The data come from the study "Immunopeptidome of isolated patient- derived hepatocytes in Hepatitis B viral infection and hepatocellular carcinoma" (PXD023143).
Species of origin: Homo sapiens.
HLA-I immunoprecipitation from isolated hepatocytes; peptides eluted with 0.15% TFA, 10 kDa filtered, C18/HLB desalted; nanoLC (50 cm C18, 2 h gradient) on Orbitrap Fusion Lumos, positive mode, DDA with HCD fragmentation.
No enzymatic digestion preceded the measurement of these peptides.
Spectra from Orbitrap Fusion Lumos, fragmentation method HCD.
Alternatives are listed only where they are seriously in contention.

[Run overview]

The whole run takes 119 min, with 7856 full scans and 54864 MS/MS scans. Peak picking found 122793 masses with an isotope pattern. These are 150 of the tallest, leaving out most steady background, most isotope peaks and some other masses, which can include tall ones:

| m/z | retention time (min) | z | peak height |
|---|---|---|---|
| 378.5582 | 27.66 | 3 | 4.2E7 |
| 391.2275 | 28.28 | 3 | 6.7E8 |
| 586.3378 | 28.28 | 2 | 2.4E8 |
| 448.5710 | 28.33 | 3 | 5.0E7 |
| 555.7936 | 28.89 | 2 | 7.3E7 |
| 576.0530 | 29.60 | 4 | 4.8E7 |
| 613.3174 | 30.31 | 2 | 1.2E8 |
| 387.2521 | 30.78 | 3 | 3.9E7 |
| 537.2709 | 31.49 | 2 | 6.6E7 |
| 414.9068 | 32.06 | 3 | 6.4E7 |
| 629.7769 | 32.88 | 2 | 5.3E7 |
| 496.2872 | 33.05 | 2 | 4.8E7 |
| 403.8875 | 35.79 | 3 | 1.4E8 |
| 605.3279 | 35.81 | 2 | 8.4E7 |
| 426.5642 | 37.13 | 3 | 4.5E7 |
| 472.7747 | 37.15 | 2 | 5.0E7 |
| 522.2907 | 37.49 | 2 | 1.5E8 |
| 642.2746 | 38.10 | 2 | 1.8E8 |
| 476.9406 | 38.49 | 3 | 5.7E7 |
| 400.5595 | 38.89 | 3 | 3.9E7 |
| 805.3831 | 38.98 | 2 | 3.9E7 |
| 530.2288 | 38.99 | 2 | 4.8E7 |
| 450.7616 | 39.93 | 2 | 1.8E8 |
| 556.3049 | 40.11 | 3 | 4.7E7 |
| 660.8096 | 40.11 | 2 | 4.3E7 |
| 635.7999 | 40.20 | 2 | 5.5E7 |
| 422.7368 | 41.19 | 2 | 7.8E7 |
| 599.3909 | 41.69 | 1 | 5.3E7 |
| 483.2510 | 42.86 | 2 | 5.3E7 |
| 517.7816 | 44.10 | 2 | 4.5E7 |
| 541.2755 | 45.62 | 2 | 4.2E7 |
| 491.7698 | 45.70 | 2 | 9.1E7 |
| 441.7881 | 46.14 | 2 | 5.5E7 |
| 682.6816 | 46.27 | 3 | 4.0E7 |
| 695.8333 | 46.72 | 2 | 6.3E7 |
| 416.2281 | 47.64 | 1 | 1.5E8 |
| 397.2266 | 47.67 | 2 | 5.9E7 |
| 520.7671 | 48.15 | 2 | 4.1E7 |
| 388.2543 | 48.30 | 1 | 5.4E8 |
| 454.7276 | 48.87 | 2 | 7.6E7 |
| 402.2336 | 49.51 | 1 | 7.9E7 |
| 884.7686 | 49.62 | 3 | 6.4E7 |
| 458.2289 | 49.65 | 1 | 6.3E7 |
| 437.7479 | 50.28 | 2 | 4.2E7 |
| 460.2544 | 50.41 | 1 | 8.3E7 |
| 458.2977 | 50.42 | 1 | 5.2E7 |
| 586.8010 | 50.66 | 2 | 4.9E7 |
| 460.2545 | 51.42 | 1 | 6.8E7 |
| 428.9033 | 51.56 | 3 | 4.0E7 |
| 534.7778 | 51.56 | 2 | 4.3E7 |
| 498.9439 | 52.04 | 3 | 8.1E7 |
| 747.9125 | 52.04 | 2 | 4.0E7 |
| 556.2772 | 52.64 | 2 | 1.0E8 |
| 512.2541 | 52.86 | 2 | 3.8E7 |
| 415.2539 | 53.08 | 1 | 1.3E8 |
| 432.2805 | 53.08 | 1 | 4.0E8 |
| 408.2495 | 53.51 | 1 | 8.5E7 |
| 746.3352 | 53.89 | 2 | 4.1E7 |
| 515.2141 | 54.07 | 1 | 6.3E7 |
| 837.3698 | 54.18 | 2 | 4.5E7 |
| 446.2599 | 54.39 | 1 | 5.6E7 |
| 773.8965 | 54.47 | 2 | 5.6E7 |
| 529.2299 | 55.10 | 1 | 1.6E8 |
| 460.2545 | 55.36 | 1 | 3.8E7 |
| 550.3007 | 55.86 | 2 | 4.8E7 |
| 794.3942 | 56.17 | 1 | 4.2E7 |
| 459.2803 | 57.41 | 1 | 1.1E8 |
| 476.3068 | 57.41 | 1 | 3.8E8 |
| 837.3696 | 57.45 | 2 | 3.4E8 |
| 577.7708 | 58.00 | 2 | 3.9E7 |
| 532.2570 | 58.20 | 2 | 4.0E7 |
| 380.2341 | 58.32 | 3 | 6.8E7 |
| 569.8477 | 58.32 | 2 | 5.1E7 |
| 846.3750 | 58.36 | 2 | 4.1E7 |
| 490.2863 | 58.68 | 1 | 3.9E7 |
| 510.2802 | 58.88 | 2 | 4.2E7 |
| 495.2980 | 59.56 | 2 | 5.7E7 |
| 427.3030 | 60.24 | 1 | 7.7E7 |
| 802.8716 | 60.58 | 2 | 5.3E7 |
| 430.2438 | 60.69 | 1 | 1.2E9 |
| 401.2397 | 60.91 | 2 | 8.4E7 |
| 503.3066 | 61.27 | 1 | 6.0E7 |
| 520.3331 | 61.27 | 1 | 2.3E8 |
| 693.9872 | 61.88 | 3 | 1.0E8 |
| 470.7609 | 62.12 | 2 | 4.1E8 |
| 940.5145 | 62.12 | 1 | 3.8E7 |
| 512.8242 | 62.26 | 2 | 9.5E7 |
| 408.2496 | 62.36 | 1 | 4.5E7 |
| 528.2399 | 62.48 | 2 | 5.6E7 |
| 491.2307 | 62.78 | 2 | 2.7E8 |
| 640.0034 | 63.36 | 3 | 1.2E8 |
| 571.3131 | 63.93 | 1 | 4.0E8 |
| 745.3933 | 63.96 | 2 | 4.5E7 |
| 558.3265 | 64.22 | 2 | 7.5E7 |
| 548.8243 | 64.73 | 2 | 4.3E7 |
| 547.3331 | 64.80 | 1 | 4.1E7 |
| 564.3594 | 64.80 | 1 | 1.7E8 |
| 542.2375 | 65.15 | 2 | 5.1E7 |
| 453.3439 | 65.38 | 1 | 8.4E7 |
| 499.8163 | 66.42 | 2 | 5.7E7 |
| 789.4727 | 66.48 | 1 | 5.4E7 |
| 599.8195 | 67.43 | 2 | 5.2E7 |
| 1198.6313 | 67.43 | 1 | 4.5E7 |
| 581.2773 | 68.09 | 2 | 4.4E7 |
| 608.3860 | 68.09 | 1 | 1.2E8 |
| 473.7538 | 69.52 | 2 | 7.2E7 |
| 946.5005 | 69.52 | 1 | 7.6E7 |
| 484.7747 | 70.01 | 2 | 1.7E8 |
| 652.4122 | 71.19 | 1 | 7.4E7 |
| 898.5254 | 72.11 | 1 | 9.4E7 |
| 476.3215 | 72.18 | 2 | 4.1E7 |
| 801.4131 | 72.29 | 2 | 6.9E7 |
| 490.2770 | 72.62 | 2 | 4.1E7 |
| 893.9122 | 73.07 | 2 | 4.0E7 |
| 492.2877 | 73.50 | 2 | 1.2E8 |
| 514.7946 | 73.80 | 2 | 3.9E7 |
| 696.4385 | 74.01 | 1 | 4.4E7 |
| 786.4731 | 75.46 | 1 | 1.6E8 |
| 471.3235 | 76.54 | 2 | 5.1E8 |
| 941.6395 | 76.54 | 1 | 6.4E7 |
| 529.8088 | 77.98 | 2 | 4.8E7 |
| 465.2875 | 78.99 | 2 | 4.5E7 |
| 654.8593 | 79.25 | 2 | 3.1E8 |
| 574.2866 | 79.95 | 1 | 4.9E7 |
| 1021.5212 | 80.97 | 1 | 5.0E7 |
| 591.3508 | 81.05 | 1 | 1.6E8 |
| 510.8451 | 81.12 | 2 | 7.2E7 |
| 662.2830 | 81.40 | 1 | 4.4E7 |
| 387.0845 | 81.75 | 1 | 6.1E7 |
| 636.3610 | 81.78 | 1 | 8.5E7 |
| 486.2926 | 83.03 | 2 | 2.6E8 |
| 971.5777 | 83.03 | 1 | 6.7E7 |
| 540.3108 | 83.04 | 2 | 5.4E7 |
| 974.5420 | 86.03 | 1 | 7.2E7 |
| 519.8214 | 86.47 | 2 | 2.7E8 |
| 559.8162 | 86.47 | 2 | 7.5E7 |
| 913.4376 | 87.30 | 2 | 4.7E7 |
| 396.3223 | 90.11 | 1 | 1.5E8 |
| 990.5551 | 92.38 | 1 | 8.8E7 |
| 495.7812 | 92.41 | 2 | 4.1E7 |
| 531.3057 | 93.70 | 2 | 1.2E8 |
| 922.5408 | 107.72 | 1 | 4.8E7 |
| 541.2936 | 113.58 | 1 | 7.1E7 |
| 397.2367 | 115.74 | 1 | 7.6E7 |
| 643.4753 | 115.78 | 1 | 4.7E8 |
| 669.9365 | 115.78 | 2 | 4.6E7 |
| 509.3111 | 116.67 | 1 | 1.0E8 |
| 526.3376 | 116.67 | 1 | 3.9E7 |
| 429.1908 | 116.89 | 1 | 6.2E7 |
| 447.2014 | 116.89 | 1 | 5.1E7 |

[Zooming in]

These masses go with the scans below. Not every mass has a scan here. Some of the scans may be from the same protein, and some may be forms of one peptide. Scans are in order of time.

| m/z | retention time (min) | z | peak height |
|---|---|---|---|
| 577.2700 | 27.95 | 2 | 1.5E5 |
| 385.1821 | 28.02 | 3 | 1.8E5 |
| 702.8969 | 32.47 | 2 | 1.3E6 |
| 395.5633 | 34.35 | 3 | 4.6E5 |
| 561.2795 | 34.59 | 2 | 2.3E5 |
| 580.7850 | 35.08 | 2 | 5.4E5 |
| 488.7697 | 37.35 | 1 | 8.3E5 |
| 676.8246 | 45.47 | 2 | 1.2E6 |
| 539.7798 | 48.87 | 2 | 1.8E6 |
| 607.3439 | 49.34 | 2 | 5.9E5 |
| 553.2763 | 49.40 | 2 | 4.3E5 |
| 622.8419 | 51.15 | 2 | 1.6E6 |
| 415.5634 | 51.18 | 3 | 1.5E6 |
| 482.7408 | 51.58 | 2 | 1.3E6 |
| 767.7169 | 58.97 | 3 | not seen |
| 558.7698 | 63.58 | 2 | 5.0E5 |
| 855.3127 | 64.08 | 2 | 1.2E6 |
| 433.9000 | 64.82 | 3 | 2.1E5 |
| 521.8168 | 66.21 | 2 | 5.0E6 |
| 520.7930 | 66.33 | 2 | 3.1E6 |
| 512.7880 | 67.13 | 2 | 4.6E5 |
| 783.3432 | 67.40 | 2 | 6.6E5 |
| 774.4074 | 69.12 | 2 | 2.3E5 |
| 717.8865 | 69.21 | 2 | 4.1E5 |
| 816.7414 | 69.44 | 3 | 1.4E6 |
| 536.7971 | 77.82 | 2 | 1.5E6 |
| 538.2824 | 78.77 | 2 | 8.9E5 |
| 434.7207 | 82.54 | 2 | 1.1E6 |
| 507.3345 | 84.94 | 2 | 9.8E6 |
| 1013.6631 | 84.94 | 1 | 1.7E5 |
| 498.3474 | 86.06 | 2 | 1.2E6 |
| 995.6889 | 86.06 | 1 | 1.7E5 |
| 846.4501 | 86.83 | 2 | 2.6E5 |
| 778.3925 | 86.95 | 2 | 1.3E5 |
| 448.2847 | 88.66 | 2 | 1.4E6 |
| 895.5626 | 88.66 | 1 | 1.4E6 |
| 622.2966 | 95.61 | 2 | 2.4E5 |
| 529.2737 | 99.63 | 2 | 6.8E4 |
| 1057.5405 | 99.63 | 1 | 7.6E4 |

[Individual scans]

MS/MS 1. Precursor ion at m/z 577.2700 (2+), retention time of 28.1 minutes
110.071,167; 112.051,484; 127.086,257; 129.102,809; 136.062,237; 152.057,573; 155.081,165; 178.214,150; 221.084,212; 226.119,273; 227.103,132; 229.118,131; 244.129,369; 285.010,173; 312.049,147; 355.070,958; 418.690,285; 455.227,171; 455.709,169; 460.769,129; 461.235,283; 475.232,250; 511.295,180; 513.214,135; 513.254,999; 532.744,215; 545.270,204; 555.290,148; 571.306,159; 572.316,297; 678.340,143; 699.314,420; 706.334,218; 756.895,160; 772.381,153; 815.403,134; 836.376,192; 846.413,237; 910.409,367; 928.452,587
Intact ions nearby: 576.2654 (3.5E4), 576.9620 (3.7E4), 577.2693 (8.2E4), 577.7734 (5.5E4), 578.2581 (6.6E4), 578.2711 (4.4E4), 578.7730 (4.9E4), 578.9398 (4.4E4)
Peptide matches: {"KDPNPM[Oxidation]HIDA": 0.99}
From: Glycine amidinotransferase, mitochondrial (GATM, P50440)
Peaks accounted for:
- imm H, 110.071
- b2-H2O, 226.119
- b2-NH3, 227.103
- b2, 244.129
- b7++, 418.690
- b4, 455.227
- y8++, 455.709
- b8++, 475.232
- internal M[Oxidation]HID, 513.214
- b9++, 532.744
- parent-CH4SO++, 545.270
- b6, 699.314
- internal PNPM[Oxidation]HI, 706.334
- b7, 836.376
- y8-CH4SO, 846.413
- y8, 910.409

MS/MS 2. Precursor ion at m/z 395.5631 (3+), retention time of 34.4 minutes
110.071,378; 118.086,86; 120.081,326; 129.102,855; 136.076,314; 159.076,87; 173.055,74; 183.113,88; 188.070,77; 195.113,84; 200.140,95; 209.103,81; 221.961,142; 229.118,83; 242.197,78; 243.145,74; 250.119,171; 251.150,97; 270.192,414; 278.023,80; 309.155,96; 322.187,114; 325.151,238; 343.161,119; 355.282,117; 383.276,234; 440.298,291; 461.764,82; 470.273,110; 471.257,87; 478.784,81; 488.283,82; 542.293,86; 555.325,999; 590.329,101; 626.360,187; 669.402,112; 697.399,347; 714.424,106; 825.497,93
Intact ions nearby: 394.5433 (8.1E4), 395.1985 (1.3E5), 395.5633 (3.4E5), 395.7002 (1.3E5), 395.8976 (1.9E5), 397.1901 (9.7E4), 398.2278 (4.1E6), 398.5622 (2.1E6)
Peptide matches: {"RLIGDAAKNQV": 0.99}
From: Heat shock 70 kDa protein 1A (HSPA1A, P0DMV8) (or a close relative)
Peaks accounted for:
- y1, 118.086
- internal GD, 173.055
- internal AK, 200.140
- y2-NH3, 229.118
- a2, 242.197
- internal KN, 243.145
- b2, 270.192
- y3-NH3, 343.161
- a3, 355.282
- b3, 383.276
- b4, 440.298
- b9-NH3++, 461.764
- b9++, 470.273
- y4-NH3, 471.257
- y4, 488.283
- y5-NH3, 542.293
- b5, 555.325
- b6, 626.360
- a7, 669.402
- b7, 697.399
- b8, 825.497

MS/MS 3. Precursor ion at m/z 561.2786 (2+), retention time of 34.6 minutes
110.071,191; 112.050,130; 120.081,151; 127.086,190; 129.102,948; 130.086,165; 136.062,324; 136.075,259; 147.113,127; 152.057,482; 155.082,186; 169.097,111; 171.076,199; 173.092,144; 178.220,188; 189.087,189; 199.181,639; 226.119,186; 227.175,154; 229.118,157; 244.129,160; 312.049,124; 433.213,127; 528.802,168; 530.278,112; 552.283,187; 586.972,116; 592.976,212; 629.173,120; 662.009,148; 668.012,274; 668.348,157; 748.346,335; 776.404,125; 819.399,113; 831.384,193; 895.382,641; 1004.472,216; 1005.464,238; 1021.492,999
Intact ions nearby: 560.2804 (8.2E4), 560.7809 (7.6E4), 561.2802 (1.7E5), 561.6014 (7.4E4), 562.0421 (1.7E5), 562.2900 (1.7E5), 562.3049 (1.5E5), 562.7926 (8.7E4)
Peptide matches: {"ILM[Oxidation]GDKSENV": 0.90}
From: Heat shock 70 kDa protein 1A (HSPA1A, P0DMV8)
Peaks accounted for:
- a2, 199.181
- b2, 227.175
- parent-H2O++, 552.283
- y7, 748.346
- y8-CH4SO, 831.384
- y8, 895.382
- b9, 1004.472

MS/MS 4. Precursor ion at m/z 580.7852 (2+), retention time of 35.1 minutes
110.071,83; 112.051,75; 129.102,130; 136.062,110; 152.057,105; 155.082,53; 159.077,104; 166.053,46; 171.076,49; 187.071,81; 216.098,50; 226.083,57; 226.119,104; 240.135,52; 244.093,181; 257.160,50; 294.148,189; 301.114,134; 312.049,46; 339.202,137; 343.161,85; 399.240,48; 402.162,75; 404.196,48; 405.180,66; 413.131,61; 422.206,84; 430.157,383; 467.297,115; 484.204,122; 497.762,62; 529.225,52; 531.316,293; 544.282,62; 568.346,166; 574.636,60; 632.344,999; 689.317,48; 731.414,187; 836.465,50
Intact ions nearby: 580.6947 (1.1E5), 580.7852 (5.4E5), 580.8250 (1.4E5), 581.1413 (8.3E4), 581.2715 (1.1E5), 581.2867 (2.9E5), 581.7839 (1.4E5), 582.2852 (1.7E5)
Peptide matches: {"DANEVPIQKM[Oxidation]": 0.99}
From: Glycine amidinotransferase, mitochondrial (GATM, P50440)
Peaks accounted for:
- a2, 159.077
- y1, 166.053
- b2, 187.071
- internal NE-CO, 216.098
- internal NE-H2O, 226.083
- internal NE, 244.093
- internal QK, 257.160
- y2, 294.148
- b3, 301.114
- internal PIQ, 339.202
- internal NEV, 343.161
- a4, 402.162
- y3-H2O, 404.196
- y3-NH3, 405.180
- b4-NH3, 413.131
- y3, 422.206
- b4, 430.157
- internal PIQK, 467.297
- b5, 529.225
- y5-CH4SO, 568.346
- y5, 632.344
- y6, 731.414

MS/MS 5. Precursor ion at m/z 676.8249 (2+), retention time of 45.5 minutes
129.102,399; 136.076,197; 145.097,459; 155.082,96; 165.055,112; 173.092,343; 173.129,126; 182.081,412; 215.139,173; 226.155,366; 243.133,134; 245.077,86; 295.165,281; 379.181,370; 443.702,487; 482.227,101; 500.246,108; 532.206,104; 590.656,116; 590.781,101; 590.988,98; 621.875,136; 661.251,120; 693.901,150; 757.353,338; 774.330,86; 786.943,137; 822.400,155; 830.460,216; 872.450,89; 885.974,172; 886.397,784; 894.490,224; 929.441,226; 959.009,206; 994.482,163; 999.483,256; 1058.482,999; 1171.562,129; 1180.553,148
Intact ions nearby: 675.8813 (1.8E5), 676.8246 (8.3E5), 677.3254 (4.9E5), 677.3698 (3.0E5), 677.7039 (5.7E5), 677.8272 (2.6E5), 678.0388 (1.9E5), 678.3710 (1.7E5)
Peptide matches: {"TAPKPTM[Oxidation]ADELY": 0.90}
From: Glycine amidinotransferase, mitochondrial (GATM, P50440)
Peaks accounted for:
- imm Y, 136.076
- a2, 145.097
- b2-H2O, 155.082
- b2, 173.092
- y1, 182.081
- y2, 295.165
- internal PTM[Oxidation]AD, 532.206
- y10++, 590.781
- internal PTM[Oxidation]ADE, 661.251
- b9, 929.441
- b10-CH4SO, 994.482
- b10, 1058.482
- b11, 1171.562
- y10, 1180.553

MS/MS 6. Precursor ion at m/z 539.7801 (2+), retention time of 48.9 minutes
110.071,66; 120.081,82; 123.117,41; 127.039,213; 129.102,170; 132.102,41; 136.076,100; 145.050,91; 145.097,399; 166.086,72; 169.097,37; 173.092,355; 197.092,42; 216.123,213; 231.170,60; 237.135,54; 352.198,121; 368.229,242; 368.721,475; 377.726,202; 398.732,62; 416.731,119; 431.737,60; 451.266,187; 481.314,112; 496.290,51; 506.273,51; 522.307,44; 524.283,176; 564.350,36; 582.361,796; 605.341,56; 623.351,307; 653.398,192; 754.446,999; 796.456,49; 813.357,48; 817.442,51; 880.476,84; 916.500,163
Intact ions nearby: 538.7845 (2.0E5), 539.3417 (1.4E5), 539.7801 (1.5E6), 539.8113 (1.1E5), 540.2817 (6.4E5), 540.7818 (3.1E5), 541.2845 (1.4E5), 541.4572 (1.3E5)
Peptide matches: unidentified

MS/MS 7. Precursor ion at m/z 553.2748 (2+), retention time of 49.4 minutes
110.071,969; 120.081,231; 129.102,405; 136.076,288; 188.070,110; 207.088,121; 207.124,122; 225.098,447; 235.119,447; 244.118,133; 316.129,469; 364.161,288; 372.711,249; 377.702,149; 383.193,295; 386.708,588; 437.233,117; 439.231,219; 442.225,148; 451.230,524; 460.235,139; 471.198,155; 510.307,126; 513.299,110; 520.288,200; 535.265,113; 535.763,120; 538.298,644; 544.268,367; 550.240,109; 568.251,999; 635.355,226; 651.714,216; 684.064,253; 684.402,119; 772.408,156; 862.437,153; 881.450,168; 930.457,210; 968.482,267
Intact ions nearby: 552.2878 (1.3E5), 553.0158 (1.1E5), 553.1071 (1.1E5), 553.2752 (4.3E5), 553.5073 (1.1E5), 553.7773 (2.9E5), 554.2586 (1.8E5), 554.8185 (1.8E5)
Peptide matches: {"HSTLVPHEW": 0.99}
From: Cytokine receptor-like factor 3 (CRLF3, Q8IUI8)
Peaks accounted for:
- imm H, 110.071
- b2-H2O, 207.088
- internal PH-CO, 207.124
- b2, 225.098
- internal PH, 235.119
- y2-H2O, 316.129
- internal PHE, 364.161
- b7-H2O++, 377.702
- b7++, 386.708
- b4, 439.231
- b8-H2O++, 442.225
- b8++, 451.230
- y3, 471.198
- a5, 510.307
- b5-H2O, 520.288
- b5, 538.298
- parent-H2O++, 544.268
- y4-H2O, 550.240
- y4, 568.251
- b6, 635.355
- b7, 772.408
- y7, 881.450
- y8, 968.482

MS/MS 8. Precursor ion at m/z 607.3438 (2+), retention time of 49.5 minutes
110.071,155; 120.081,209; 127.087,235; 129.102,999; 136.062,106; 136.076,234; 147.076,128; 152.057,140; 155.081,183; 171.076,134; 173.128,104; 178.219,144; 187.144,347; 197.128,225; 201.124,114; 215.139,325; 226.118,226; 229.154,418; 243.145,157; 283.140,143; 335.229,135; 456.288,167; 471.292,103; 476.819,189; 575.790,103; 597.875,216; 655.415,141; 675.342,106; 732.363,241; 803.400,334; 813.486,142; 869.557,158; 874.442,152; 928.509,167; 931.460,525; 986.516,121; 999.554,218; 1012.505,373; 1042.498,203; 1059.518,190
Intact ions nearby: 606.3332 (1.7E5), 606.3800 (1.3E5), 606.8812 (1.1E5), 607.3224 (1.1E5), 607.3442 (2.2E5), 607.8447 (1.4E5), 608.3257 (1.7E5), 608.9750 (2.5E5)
Peptide matches: {"LTADGTAINKPL": 0.99}
From: Cytochrome P450 1A2 (CYP1A2, P05177)
Peaks accounted for:
- a2, 187.144
- b2-H2O, 197.128
- b2, 215.139
- y2, 229.154
- y4, 471.292
- y6, 655.415
- y8, 813.486
- y9, 928.509
- y10, 999.554

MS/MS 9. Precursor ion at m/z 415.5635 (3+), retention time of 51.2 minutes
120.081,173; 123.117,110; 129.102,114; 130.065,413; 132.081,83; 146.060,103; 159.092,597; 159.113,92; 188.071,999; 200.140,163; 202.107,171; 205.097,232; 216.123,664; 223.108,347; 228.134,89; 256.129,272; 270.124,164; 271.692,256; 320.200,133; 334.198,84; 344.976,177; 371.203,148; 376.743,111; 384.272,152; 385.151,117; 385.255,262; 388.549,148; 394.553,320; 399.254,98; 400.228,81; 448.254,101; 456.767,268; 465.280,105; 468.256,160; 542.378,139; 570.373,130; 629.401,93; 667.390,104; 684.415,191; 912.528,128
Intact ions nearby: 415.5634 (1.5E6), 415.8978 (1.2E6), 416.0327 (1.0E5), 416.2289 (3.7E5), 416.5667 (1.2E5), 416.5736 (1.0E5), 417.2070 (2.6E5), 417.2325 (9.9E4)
Peptide matches: {"RVKSVNLDQW": 0.99}
From: Stromal membrane-associated protein 1 (SMAP1, Q8IYB5) (or a close relative)
Peaks accounted for:
- b2-NH3++, 120.081
- imm W, 159.092
- y1, 205.097
- b6-NH3++, 334.198
- b3, 384.272
- b7++, 399.254
- b8-NH3++, 448.254
- b8++, 456.767
- a5, 542.378
- b5, 570.373
- b6-NH3, 667.390
- b6, 684.415
- b8, 912.528

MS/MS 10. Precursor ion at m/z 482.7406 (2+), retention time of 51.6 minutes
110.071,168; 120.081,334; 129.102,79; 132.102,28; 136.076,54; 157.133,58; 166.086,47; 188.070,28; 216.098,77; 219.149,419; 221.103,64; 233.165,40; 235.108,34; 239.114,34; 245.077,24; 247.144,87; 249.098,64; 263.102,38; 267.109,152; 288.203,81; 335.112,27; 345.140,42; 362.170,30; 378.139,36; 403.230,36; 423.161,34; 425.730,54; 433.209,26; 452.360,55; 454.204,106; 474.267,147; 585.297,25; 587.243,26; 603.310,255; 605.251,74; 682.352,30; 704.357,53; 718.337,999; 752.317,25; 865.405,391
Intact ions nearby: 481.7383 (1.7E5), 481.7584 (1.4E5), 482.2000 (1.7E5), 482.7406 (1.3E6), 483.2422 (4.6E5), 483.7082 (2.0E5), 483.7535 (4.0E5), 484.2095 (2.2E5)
Peptide matches: {"VFDEADRL": 0.75, "VFDEADRI": 0.20}
From: ATP-dependent RNA helicase DDX54 (DDX54, Q8TDD1) (or a close relative)
Peaks accounted for (top candidate):
- imm F, 120.081
- y1, 132.102
- a2, 219.149
- internal FD-CO, 235.108
- internal DE, 245.077
- b2, 247.144
- internal FD, 263.102
- y2, 288.203
- b3, 362.170
- y3, 403.230
- y7++, 433.209
- y4, 474.267
- y5-H2O, 585.297
- y5, 603.310
- y6, 718.337
- y7, 865.405

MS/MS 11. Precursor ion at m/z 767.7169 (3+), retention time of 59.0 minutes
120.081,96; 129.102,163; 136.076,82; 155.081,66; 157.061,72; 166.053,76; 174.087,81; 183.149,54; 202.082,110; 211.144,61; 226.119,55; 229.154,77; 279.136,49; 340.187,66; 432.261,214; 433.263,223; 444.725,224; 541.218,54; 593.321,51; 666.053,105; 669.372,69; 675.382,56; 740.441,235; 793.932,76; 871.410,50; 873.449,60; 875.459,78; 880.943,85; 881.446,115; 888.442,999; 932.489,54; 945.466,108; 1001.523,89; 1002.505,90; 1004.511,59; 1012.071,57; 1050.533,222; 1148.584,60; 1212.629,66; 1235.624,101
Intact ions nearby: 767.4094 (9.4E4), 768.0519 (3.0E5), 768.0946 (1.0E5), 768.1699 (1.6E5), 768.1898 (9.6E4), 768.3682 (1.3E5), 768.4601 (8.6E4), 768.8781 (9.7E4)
Peptide matches: {"NSPLEGPDQKSFIPVERAEST": 0.90}
From: Acyl-coenzyme A thioesterase 1 (ACOT1, Q86TX2) (or a close relative)
Peaks accounted for:
- imm F, 120.081
- internal GP, 155.081
- a2, 174.087
- internal PL-CO, 183.149
- b2, 202.082
- internal PL, 211.144
- internal PLE, 340.187
- y8++, 444.725
- y8-NH3, 871.410
- y16++, 880.943
- y16++ isotope, 881.446
- y8, 888.442
- y17++, 945.466
- y9, 1001.523
- y19++, 1050.533
- y10, 1148.584
- y11, 1235.624

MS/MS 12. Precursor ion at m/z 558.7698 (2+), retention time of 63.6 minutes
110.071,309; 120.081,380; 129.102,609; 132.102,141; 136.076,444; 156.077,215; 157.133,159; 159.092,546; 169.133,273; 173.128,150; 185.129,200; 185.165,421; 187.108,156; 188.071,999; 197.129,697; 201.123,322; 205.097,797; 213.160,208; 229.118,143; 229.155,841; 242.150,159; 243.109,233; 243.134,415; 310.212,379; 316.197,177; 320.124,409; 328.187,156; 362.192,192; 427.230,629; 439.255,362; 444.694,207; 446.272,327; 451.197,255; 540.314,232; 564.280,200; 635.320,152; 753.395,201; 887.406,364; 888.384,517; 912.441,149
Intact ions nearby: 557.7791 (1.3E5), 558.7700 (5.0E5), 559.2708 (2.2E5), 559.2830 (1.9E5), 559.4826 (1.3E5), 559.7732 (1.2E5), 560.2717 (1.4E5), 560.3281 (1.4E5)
Peptide matches: {"IANQIQEDW": 0.99}
From: Serine-protein kinase ATM (ATM, Q13315)
Peaks accounted for:
- a2, 157.133
- imm W, 159.092
- b2, 185.129
- y1, 205.097
- y2, 320.124
- b4, 427.230
- b5, 540.314
- b8, 912.441

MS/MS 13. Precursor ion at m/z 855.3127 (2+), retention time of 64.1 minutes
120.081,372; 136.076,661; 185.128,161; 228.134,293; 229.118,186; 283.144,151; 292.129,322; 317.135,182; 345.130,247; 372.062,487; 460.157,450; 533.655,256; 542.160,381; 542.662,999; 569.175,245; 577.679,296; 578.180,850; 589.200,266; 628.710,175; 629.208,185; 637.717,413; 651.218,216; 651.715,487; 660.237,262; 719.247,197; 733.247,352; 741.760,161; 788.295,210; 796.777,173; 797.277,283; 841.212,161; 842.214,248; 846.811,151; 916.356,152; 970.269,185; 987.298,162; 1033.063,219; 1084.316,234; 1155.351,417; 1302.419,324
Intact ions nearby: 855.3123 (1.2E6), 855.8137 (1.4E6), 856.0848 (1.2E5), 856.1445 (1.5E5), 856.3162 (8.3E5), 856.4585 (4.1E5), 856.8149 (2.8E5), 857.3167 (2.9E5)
Peptide matches: no confident match

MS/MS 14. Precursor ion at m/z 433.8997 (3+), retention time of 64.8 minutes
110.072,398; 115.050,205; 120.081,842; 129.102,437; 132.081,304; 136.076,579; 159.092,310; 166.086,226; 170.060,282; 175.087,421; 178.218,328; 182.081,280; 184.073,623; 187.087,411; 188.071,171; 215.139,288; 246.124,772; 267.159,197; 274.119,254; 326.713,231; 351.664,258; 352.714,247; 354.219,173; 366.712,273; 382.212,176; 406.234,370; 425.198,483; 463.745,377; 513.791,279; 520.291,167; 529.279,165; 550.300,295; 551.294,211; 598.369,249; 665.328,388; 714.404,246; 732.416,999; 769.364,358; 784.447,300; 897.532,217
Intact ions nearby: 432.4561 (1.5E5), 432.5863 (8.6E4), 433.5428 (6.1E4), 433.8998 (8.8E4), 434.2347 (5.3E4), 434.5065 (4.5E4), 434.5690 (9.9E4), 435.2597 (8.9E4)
Peptide matches: {"SWELVRPHIY": 0.95}
From: Thiol S-methyltransferase TMT1A (TMT1A, Q9H8H3)
Peaks accounted for:
- imm H, 110.072
- imm Y, 136.076
- imm W, 159.092
- y1, 182.081
- a2, 246.124
- b2, 274.119
- y8++, 513.791
- y4, 529.279
- b9-NH3++, 551.294
- y6, 784.447
- y7, 897.532

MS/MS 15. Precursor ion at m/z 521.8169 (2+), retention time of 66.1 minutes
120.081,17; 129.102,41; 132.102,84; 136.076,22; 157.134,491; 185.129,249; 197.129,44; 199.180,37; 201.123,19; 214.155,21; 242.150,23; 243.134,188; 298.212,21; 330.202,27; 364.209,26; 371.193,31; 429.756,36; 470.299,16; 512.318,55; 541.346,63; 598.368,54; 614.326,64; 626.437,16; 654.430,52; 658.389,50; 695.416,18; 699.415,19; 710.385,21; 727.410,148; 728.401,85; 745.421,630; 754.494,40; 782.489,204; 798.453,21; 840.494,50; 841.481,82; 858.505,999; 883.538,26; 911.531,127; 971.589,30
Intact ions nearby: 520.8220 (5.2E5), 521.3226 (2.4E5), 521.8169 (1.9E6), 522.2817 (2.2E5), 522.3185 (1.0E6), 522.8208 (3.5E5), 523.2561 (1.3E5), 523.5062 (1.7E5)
Peptide matches: {"ALISRLQEL": 0.98}
From: Cytochrome P450 1A2 (CYP1A2, P05177)
Peaks accounted for:
- y1, 132.102
- a2, 157.134
- b2, 185.129
- internal IS, 201.123
- internal LQ-CO, 214.155
- internal LQ, 242.150
- y2-H2O, 243.134
- b3, 298.212
- y6-H2O++, 364.209
- y3-H2O, 371.193
- y7++, 429.756
- b5, 541.346
- a6, 626.437
- b6, 654.430
- y5, 658.389
- y6-H2O, 727.410
- y6-NH3, 728.401
- y6, 745.421
- a7, 754.494
- b7, 782.489
- y7-H2O, 840.494
- y7-NH3, 841.481
- y7, 858.505
- a8, 883.538
- b8, 911.531
- y8, 971.589

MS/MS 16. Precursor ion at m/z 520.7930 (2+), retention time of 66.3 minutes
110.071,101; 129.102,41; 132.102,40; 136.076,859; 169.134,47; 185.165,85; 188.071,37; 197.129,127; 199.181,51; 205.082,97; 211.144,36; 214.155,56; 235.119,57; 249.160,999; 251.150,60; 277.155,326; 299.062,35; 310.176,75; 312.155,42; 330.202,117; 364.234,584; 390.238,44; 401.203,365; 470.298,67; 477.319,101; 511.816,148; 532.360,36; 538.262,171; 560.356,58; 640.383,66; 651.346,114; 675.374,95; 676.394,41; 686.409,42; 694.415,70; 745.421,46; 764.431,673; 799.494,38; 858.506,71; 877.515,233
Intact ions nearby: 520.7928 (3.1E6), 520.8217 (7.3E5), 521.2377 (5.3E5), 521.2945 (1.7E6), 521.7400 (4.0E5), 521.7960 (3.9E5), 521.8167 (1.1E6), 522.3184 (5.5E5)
Peptide matches: {"YLLLHPVDA": 0.99}
From: Apolipoprotein F (APOF, Q13790)
Peaks accounted for:
- imm H, 110.071
- imm Y, 136.076
- internal PV-CO, 169.134
- internal PV, 197.129
- y2, 205.082
- internal HP, 235.119
- a2, 249.160
- internal LH, 251.150
- b2, 277.155
- internal PVD, 312.155
- internal LLH, 364.234
- b3, 390.238
- y4, 401.203
- internal LLLH, 477.319
- y5, 538.262
- b5, 640.383
- y6, 651.346
- y7, 764.431
- y8, 877.515

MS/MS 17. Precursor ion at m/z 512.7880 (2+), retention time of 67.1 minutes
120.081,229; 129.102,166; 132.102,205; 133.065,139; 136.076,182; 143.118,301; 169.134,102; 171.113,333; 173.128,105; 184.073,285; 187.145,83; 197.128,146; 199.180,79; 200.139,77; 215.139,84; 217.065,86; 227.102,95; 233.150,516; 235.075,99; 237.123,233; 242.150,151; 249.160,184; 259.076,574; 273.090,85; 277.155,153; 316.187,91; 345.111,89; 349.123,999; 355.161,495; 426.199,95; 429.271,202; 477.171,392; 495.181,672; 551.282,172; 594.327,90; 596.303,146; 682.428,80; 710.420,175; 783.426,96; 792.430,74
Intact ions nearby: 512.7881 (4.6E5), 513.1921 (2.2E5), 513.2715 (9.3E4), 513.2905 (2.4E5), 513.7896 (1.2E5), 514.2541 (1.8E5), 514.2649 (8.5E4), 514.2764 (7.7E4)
Peptide matches: {"GLAPEQPVTL": 0.99}
From: Acyl-coenzyme A thioesterase 1 (ACOT1, Q86TX2) (or a close relative)
Peaks accounted for:
- y1, 132.102
- a2, 143.118
- b2, 171.113
- y2-H2O, 215.139
- y2, 233.150
- b3, 242.150
- internal PEQ, 355.161
- internal APEQ, 426.199
- y4, 429.271
- internal PEQPV, 551.282
- b6, 596.303
- y7, 783.426
- b8, 792.430

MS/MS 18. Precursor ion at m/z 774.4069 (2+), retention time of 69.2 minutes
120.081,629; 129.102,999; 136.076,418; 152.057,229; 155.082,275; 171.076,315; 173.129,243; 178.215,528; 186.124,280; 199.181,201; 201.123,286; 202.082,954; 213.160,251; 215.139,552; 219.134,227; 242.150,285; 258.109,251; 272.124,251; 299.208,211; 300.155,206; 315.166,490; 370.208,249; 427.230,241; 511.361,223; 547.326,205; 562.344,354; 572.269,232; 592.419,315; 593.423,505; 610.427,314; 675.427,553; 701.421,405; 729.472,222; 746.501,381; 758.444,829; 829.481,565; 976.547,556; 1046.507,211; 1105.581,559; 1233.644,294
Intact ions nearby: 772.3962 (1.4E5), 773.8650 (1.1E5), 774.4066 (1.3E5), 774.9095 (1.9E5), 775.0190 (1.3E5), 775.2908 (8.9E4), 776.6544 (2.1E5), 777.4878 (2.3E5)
Peptide matches: {"SNLQEFAGPSGKLSL": 0.99}
From: Thiol S-methyltransferase TMT1A (TMT1A, Q9H8H3)
Peaks accounted for:
- imm F, 120.081
- y2-H2O, 201.123
- b2, 202.082
- y2, 219.134
- internal GKL, 299.208
- b3, 315.166
- internal PSGK, 370.208
- b5, 572.269
- y7, 701.421
- y8, 758.444
- y9, 829.481
- y10, 976.547
- y11, 1105.581
- y12, 1233.644

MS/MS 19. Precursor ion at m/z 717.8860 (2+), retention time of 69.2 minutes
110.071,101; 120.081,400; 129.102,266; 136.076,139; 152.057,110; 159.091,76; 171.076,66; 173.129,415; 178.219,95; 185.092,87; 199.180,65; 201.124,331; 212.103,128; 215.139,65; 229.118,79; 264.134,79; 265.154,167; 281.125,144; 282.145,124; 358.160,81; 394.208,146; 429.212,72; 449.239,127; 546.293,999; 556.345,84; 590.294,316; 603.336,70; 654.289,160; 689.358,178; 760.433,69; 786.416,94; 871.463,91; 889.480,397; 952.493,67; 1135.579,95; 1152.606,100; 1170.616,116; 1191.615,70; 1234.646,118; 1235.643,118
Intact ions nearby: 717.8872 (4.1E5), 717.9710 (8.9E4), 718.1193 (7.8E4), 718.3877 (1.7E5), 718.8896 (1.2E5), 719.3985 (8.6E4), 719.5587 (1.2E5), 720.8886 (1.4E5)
Peptide matches: {"TVVKQGFEPPSFV": 0.99}
From: Gelsolin (GSN, P06396)
Peaks accounted for:
- imm F, 120.081
- a2, 173.129
- internal PS, 185.092
- b2, 201.124
- internal PPS-H2O, 264.134
- y2, 265.154
- internal PPS, 282.145
- internal PPSF, 429.212
- y4, 449.239
- y5, 546.293
- b5, 556.345
- b7, 760.433
- b8-H2O, 871.463
- b8, 889.480
- y10, 1135.579
- b11-H2O, 1152.606
- b11, 1170.616
- y11, 1234.646
- y11 isotope, 1235.643

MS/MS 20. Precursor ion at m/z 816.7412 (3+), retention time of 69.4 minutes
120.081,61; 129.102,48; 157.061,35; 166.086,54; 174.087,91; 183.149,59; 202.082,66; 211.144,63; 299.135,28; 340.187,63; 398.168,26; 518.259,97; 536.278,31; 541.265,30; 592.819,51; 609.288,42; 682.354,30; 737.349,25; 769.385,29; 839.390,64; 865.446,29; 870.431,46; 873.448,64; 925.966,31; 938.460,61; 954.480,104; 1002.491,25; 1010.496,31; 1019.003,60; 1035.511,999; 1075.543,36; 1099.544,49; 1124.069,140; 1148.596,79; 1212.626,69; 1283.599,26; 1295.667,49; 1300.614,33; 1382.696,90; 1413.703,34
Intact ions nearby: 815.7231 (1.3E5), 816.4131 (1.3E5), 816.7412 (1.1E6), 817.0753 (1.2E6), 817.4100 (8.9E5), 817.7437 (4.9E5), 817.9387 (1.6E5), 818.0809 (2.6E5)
Against scan 11, the neutral mass is about 147.07 Da heavier. Recurring here: scan 11's b2. Shifted by that mass, divided by the ion's charge: scan 11's y8 to 1035.511 (y9 here), y8++ to 518.259 (y9++ here), y9 to 1148.596 (y10 here), y10 to 1295.667 (y11 here), y11 to 1382.696 (y12 here).
Peptide matches: {"NSPLEGPDQKSFIPVERAESTF": 0.99}
From: Acyl-coenzyme A thioesterase 1 (ACOT1, Q86TX2) (or a close relative)
Peaks accounted for:
- imm F, 120.081
- y1, 166.086
- a2, 174.087
- internal PL-CO, 183.149
- b2, 202.082
- internal PL, 211.144
- b3, 299.135
- internal PLE, 340.187
- internal GPDQ, 398.168
- y9++, 518.259
- b5, 541.265
- internal PLEGPD, 609.288
- internal PVERAE, 682.354
- y7, 839.390
- y16++, 925.966
- y8, 938.460
- y17++, 954.480
- y18-NH3++, 1010.496
- y18++, 1019.003
- y9, 1035.511
- y19++, 1075.543
- y20++, 1124.069
- y10, 1148.596
- b12-NH3, 1283.599
- y11, 1295.667
- b12, 1300.614
- y12, 1382.696
- b13, 1413.703

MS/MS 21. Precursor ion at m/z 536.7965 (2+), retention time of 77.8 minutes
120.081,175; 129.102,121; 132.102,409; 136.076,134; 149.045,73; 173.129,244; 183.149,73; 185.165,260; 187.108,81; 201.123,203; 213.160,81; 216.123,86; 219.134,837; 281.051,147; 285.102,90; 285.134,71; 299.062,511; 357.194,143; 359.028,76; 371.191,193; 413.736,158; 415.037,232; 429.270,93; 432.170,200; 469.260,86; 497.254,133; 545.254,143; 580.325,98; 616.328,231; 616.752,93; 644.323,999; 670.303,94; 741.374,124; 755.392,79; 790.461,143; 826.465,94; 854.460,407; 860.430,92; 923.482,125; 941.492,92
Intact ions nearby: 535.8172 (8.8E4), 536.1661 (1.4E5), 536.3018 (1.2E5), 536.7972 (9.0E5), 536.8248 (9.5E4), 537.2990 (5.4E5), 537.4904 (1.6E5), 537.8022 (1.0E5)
Peptide matches: {"VLM[Oxidation]HFPLSL": 0.99}
From: Apolipoprotein F (APOF, Q13790)
Peaks accounted for:
- imm F, 120.081
- y1, 132.102
- a2, 185.165
- y2-H2O, 201.123
- b2, 213.160
- y2, 219.134
- internal M[Oxidation]H, 285.102
- internal HF, 285.134
- b6++, 371.191
- y4, 429.270
- internal M[Oxidation]HF, 432.170
- a4, 469.260
- b4, 497.254
- internal LM[Oxidation]HF, 545.254
- b5-CH4SO, 580.325
- a5, 616.328
- b5, 644.323
- b6, 741.374
- b7-CH4SO, 790.461
- a7, 826.465
- b7, 854.460
- y7, 860.430
- b8-H2O, 923.482
- b8, 941.492

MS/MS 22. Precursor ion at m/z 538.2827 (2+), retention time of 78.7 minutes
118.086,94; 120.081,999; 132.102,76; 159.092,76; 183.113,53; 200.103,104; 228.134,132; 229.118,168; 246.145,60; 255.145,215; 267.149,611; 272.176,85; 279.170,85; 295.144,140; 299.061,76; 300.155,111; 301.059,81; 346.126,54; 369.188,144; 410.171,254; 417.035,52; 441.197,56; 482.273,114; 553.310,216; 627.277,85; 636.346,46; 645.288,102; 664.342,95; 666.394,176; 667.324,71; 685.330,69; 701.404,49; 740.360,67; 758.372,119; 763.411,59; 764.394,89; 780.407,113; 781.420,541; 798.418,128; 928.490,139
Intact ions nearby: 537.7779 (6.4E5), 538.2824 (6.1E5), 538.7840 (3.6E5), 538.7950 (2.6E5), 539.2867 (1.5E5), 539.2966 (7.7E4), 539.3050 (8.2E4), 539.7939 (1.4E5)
Peptide matches: {"FFDLALNHV": 0.99}
From: Signal recognition particle subunit SRP68 (SRP68, Q9UHB9)
Peaks accounted for:
- y1, 118.086
- imm F, 120.081
- internal LN, 228.134
- internal DL, 229.118
- y2, 255.145
- a2, 267.149
- b2, 295.144
- internal DLA, 300.155
- y3, 369.188
- b3, 410.171
- y4, 482.273
- y5, 553.310
- y6, 666.394
- y7-H2O, 763.411
- y7-NH3, 764.394
- y7, 781.420
- y8, 928.490

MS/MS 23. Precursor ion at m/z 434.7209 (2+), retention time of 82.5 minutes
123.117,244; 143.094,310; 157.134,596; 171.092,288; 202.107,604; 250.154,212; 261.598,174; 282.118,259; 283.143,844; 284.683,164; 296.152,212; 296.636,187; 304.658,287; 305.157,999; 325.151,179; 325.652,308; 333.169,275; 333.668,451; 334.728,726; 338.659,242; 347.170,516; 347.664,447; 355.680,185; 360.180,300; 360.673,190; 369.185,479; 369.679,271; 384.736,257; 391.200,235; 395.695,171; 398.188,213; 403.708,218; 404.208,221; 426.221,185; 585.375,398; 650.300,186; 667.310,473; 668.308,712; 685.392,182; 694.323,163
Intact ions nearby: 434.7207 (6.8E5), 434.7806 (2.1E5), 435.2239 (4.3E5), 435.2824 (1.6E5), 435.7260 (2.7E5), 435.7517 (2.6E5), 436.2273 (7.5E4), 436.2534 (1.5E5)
Peptide matches: no reliable match

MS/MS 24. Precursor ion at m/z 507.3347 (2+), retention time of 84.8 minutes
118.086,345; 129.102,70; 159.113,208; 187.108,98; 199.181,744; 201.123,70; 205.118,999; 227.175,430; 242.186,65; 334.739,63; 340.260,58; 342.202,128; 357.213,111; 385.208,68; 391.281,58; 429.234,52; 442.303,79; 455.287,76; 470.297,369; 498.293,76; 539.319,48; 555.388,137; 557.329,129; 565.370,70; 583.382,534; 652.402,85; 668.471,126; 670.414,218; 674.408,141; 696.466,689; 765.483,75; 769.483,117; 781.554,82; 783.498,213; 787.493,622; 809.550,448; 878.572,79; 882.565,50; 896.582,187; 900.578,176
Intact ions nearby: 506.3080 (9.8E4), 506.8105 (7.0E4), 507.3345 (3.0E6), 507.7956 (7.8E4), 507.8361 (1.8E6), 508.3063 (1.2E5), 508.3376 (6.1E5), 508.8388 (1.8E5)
Peptide matches: {"ILLKDILSV": 0.99}
From: Serine-protein kinase ATM (ATM, Q13315)
Peaks accounted for:
- y1, 118.086
- y2-H2O, 187.108
- a2, 199.181
- internal LS, 201.123
- y2, 205.118
- b2, 227.175
- internal LK, 242.186
- b3, 340.260
- internal DIL, 342.202
- internal LKD, 357.213
- internal DILS, 429.234
- internal LLKD, 470.297
- a5, 555.388
- b5-H2O, 565.370
- b5, 583.382
- a6, 668.471
- y6, 674.408
- b6, 696.466
- y7-H2O, 769.483
- a7, 781.554
- y7, 787.493
- b7, 809.550
- b8-H2O, 878.572
- y8-H2O, 882.565
- b8, 896.582
- y8, 900.578

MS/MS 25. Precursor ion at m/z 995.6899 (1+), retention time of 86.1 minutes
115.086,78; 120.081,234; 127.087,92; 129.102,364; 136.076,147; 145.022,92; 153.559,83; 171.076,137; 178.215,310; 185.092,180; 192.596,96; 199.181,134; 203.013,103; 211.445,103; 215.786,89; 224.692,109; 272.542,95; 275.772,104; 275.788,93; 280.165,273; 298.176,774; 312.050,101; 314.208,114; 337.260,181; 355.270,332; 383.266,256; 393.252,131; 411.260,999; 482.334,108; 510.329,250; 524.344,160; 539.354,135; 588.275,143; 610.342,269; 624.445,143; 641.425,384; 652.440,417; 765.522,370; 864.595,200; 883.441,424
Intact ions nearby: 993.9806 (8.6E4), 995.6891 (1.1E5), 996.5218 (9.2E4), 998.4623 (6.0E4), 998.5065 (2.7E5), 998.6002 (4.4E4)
Peptide matches: {"KLIPSIIVL": 0.99}
From: C3a anaphylatoxin chemotactic receptor (C3AR1, Q16581)
Peaks accounted for:
- internal IPS-H2O, 280.165
- internal IPS, 298.176
- internal SII, 314.208
- b3, 355.270
- internal LIPS, 411.260
- internal PSIIV, 510.329
- b5, 539.354
- a6, 624.445
- y6, 641.425
- b6, 652.440
- b7, 765.522
- b8, 864.595

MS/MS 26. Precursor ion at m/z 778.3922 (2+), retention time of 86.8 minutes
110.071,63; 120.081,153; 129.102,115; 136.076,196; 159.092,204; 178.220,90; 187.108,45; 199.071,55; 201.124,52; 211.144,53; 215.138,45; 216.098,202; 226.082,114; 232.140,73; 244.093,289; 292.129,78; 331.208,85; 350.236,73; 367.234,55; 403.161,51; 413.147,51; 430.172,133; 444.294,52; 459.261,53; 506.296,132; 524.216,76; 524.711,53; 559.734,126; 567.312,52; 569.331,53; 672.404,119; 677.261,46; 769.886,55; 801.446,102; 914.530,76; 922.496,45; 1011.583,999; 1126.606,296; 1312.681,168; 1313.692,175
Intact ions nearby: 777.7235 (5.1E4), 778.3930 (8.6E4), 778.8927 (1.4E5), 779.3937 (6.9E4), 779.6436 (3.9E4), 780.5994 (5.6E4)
Peptide matches: {"NEWDPLEEVIVGR": 0.99}
From: Glycine amidinotransferase, mitochondrial (GATM, P50440)
Peaks accounted for:
- imm W, 159.092
- internal PL, 211.144
- a2, 216.098
- b2-H2O, 226.082
- y2, 232.140
- b2, 244.093
- y3, 331.208
- b3-NH3, 413.147
- b3, 430.172
- y4, 444.294
- y9++, 506.296
- y6, 672.404
- y7, 801.446
- y8, 914.530
- y9, 1011.583
- y10, 1126.606
- y11, 1312.681
- y11 isotope, 1313.692

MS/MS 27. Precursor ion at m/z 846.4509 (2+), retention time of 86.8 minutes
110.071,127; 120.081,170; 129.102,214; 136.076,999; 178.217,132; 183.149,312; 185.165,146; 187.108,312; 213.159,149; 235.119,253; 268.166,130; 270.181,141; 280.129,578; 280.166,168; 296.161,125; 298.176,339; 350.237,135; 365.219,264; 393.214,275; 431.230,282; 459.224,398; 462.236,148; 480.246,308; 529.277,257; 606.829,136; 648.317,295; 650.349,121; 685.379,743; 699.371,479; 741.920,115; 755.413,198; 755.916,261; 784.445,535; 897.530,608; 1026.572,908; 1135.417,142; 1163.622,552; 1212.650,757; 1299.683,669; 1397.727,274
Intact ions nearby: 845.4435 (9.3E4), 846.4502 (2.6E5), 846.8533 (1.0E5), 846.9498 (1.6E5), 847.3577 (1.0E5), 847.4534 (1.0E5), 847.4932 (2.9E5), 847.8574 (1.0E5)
Against scan 14, the neutral mass is about 392.21 Da heavier. Shared peaks include that scan's y4, y6 and y7.
Peptide matches: {"[Gln->pyro-Glu]-QAPLSWELVRPHIY": 0.99}
From: Thiol S-methyltransferase TMT1A (TMT1A, Q9H8H3)
Peaks accounted for:
- imm H, 110.071
- imm Y, 136.076
- internal LV-CO, 185.165
- internal LV, 213.159
- internal PH, 235.119
- b3, 280.129
- internal PLS-H2O, 280.166
- internal PLS, 298.176
- a4, 365.219
- b4, 393.214
- b5-H2O, 462.236
- b5, 480.246
- y4, 529.277
- y9++, 606.829
- b6-H2O, 648.317
- y10++, 650.349
- y5, 685.379
- b12++, 699.371
- y12++, 755.413
- b13++, 755.916
- y6, 784.445
- y7, 897.530
- y8, 1026.572
- b10, 1163.622
- y9, 1212.650
- y10, 1299.683
- b12, 1397.727

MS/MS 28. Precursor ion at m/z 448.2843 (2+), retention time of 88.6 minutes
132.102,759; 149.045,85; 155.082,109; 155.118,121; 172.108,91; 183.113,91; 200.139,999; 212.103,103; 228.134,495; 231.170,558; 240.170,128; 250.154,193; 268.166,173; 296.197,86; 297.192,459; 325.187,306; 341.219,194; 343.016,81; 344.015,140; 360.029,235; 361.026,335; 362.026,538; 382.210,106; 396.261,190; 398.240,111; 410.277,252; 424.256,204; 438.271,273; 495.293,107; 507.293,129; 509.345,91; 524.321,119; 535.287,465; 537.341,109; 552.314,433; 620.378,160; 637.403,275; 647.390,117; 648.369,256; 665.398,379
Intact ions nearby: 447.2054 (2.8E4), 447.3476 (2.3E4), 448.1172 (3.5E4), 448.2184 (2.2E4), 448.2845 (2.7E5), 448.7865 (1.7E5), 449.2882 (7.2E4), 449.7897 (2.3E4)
Peptide matches: {"NIIGPGIVL": 0.99}
From: Glycine amidinotransferase, mitochondrial (GATM, P50440)
Peaks accounted for:
- y1, 132.102
- internal GP, 155.082
- a2, 200.139
- internal GPG, 212.103
- b2, 228.134
- y2, 231.170
- internal IGP, 268.166
- internal IGPG, 325.187
- b3, 341.219
- b4, 398.240
- b5, 495.293
- a6, 524.321
- b6-NH3, 535.287
- b6, 552.314
- a7, 637.403
- b7-H2O, 647.390
- b7-NH3, 648.369
- b7, 665.398

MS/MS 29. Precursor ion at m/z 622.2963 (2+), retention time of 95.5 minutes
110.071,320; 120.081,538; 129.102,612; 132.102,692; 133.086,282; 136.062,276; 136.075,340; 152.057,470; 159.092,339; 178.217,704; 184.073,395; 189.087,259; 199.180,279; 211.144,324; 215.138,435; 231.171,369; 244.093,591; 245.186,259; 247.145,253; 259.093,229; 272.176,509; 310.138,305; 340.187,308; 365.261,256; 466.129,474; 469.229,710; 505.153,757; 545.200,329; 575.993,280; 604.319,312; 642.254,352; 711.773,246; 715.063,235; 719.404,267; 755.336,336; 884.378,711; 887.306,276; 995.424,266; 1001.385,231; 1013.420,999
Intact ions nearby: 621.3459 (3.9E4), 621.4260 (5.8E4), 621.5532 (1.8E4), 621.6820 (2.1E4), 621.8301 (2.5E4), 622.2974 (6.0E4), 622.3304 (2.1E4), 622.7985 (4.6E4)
Peptide matches: {"NEWDPLEEVI": 0.99}
From: Glycine amidinotransferase, mitochondrial (GATM, P50440)
Peaks accounted for:
- y1, 132.102
- imm W, 159.092
- y2, 231.171
- b2, 244.093
- internal PLE, 340.187
- internal PLEE, 469.229
- b4, 545.200
- b5, 642.254
- b6, 755.336
- b7, 884.378
- b8, 1013.420

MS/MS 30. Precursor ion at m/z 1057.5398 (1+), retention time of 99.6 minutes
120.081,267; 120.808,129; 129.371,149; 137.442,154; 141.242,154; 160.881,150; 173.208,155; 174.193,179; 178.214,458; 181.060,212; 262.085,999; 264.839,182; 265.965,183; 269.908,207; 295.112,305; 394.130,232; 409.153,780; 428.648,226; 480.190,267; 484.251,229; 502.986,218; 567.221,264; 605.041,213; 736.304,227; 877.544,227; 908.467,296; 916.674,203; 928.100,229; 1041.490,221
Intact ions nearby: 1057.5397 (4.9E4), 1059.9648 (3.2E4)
Peptide matches: {"NM[Oxidation]FASVFLL": 0.98}
From: C3a anaphylatoxin chemotactic receptor (C3AR1, Q16581)
Peaks accounted for:
- imm F, 120.081
- b2, 262.085
- b3, 409.153
- b4, 480.190
- b5, 567.221

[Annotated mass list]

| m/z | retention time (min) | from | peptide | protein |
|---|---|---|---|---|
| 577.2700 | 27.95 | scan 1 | KDPNPM[Oxidation]HIDA | GATM |
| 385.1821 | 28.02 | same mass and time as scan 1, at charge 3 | KDPNPM[Oxidation]HIDA | GATM |
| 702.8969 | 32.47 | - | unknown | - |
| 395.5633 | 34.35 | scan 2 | RLIGDAAKNQV | HSPA1A (or a close relative) |
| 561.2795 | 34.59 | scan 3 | ILM[Oxidation]GDKSENV | HSPA1A |
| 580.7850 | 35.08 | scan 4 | DANEVPIQKM[Oxidation] | GATM |
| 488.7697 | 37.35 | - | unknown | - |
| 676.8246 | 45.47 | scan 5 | TAPKPTM[Oxidation]ADELY | GATM |
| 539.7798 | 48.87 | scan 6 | unknown | - |
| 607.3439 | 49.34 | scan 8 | LTADGTAINKPL | CYP1A2 |
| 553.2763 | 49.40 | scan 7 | HSTLVPHEW | CRLF3 |
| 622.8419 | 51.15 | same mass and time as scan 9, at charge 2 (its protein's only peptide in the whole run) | RVKSVNLDQW | SMAP1 (or a close relative) (rests on one peptide) |
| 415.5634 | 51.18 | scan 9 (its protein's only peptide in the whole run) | RVKSVNLDQW | SMAP1 (or a close relative) (rests on one peptide) |
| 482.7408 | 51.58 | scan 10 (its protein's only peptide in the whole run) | VFDEADRL (I or L uncertain) | DDX54 (or a close relative) (rests on one peptide) |
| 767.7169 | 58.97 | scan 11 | NSPLEGPDQKSFIPVERAEST | ACOT1 (or a close relative) |
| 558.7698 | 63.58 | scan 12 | IANQIQEDW | ATM |
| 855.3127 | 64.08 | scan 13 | unknown | - |
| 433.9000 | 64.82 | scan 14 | SWELVRPHIY | TMT1A |
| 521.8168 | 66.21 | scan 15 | ALISRLQEL | CYP1A2 |
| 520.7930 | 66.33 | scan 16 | YLLLHPVDA | APOF |
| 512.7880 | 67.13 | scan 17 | GLAPEQPVTL | ACOT1 (or a close relative) |
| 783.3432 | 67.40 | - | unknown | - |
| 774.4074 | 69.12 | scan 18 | SNLQEFAGPSGKLSL | TMT1A |
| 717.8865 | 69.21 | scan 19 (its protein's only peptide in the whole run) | TVVKQGFEPPSFV | GSN (rests on one peptide) |
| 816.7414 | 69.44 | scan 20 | NSPLEGPDQKSFIPVERAESTF | ACOT1 (or a close relative) |
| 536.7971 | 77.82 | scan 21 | VLM[Oxidation]HFPLSL | APOF |
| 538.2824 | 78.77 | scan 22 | FFDLALNHV | SRP68 |
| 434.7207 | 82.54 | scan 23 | unknown | - |
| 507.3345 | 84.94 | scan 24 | ILLKDILSV | ATM |
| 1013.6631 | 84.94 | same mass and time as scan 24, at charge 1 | ILLKDILSV | ATM |
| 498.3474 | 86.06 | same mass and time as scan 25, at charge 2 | KLIPSIIVL | C3AR1 |
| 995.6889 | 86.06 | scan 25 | KLIPSIIVL | C3AR1 |
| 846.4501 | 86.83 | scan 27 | [Gln->pyro-Glu]-QAPLSWELVRPHIY | TMT1A |
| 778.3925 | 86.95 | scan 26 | NEWDPLEEVIVGR | GATM |
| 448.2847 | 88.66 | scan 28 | NIIGPGIVL | GATM |
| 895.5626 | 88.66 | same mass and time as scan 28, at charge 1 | NIIGPGIVL | GATM |
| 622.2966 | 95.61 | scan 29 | NEWDPLEEVI | GATM |
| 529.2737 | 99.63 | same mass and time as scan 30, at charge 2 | NM[Oxidation]FASVFLL | C3AR1 |
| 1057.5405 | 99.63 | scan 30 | NM[Oxidation]FASVFLL | C3AR1 |

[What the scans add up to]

- Scans 1, 4, 5, 26, 28 and 29: 6 peptides of Glycine amidinotransferase, mitochondrial (GATM, P50440). These scans cover residues 70-82, 212-223, 297-306, 309-317 and 373-382 of its 423 residues.
- Scans 2 and 3: 2 peptides of Heat shock 70 kDa protein 1A (HSPA1A, P0DMV8). These scans cover residues 49-59 and 379-388 of its 641 residues. 1 of the peptides could also come from a close relative.
- Scans 8 and 15: 2 peptides of Cytochrome P450 1A2 (CYP1A2, P05177). These scans cover residues 171-179 and 433-444 of its 516 residues.
- Scans 11, 17 and 20: 3 peptides of Acyl-coenzyme A thioesterase 1 (ACOT1, Q86TX2). These scans cover residues 25-34 and 297-318 of its 421 residues. Each could also come from a close relative.
- Scans 12 and 24: 2 peptides of Serine-protein kinase ATM (ATM, Q13315). These scans cover residues 144-152 and 1271-1279 of its 3056 residues.
- Scans 14, 18 and 27: 3 peptides of Thiol S-methyltransferase TMT1A (TMT1A, Q9H8H3). These scans cover residues 60-74 and 226-239 of its 244 residues.
- Scans 16 and 21: 2 peptides of Apolipoprotein F (APOF, Q13790). These scans cover residues 28-36 and 45-53 of its 326 residues.
- Scans 25 and 30: 2 peptides of C3a anaphylatoxin chemotactic receptor (C3AR1, Q16581). These scans cover residues 96-113 of its 482 residues.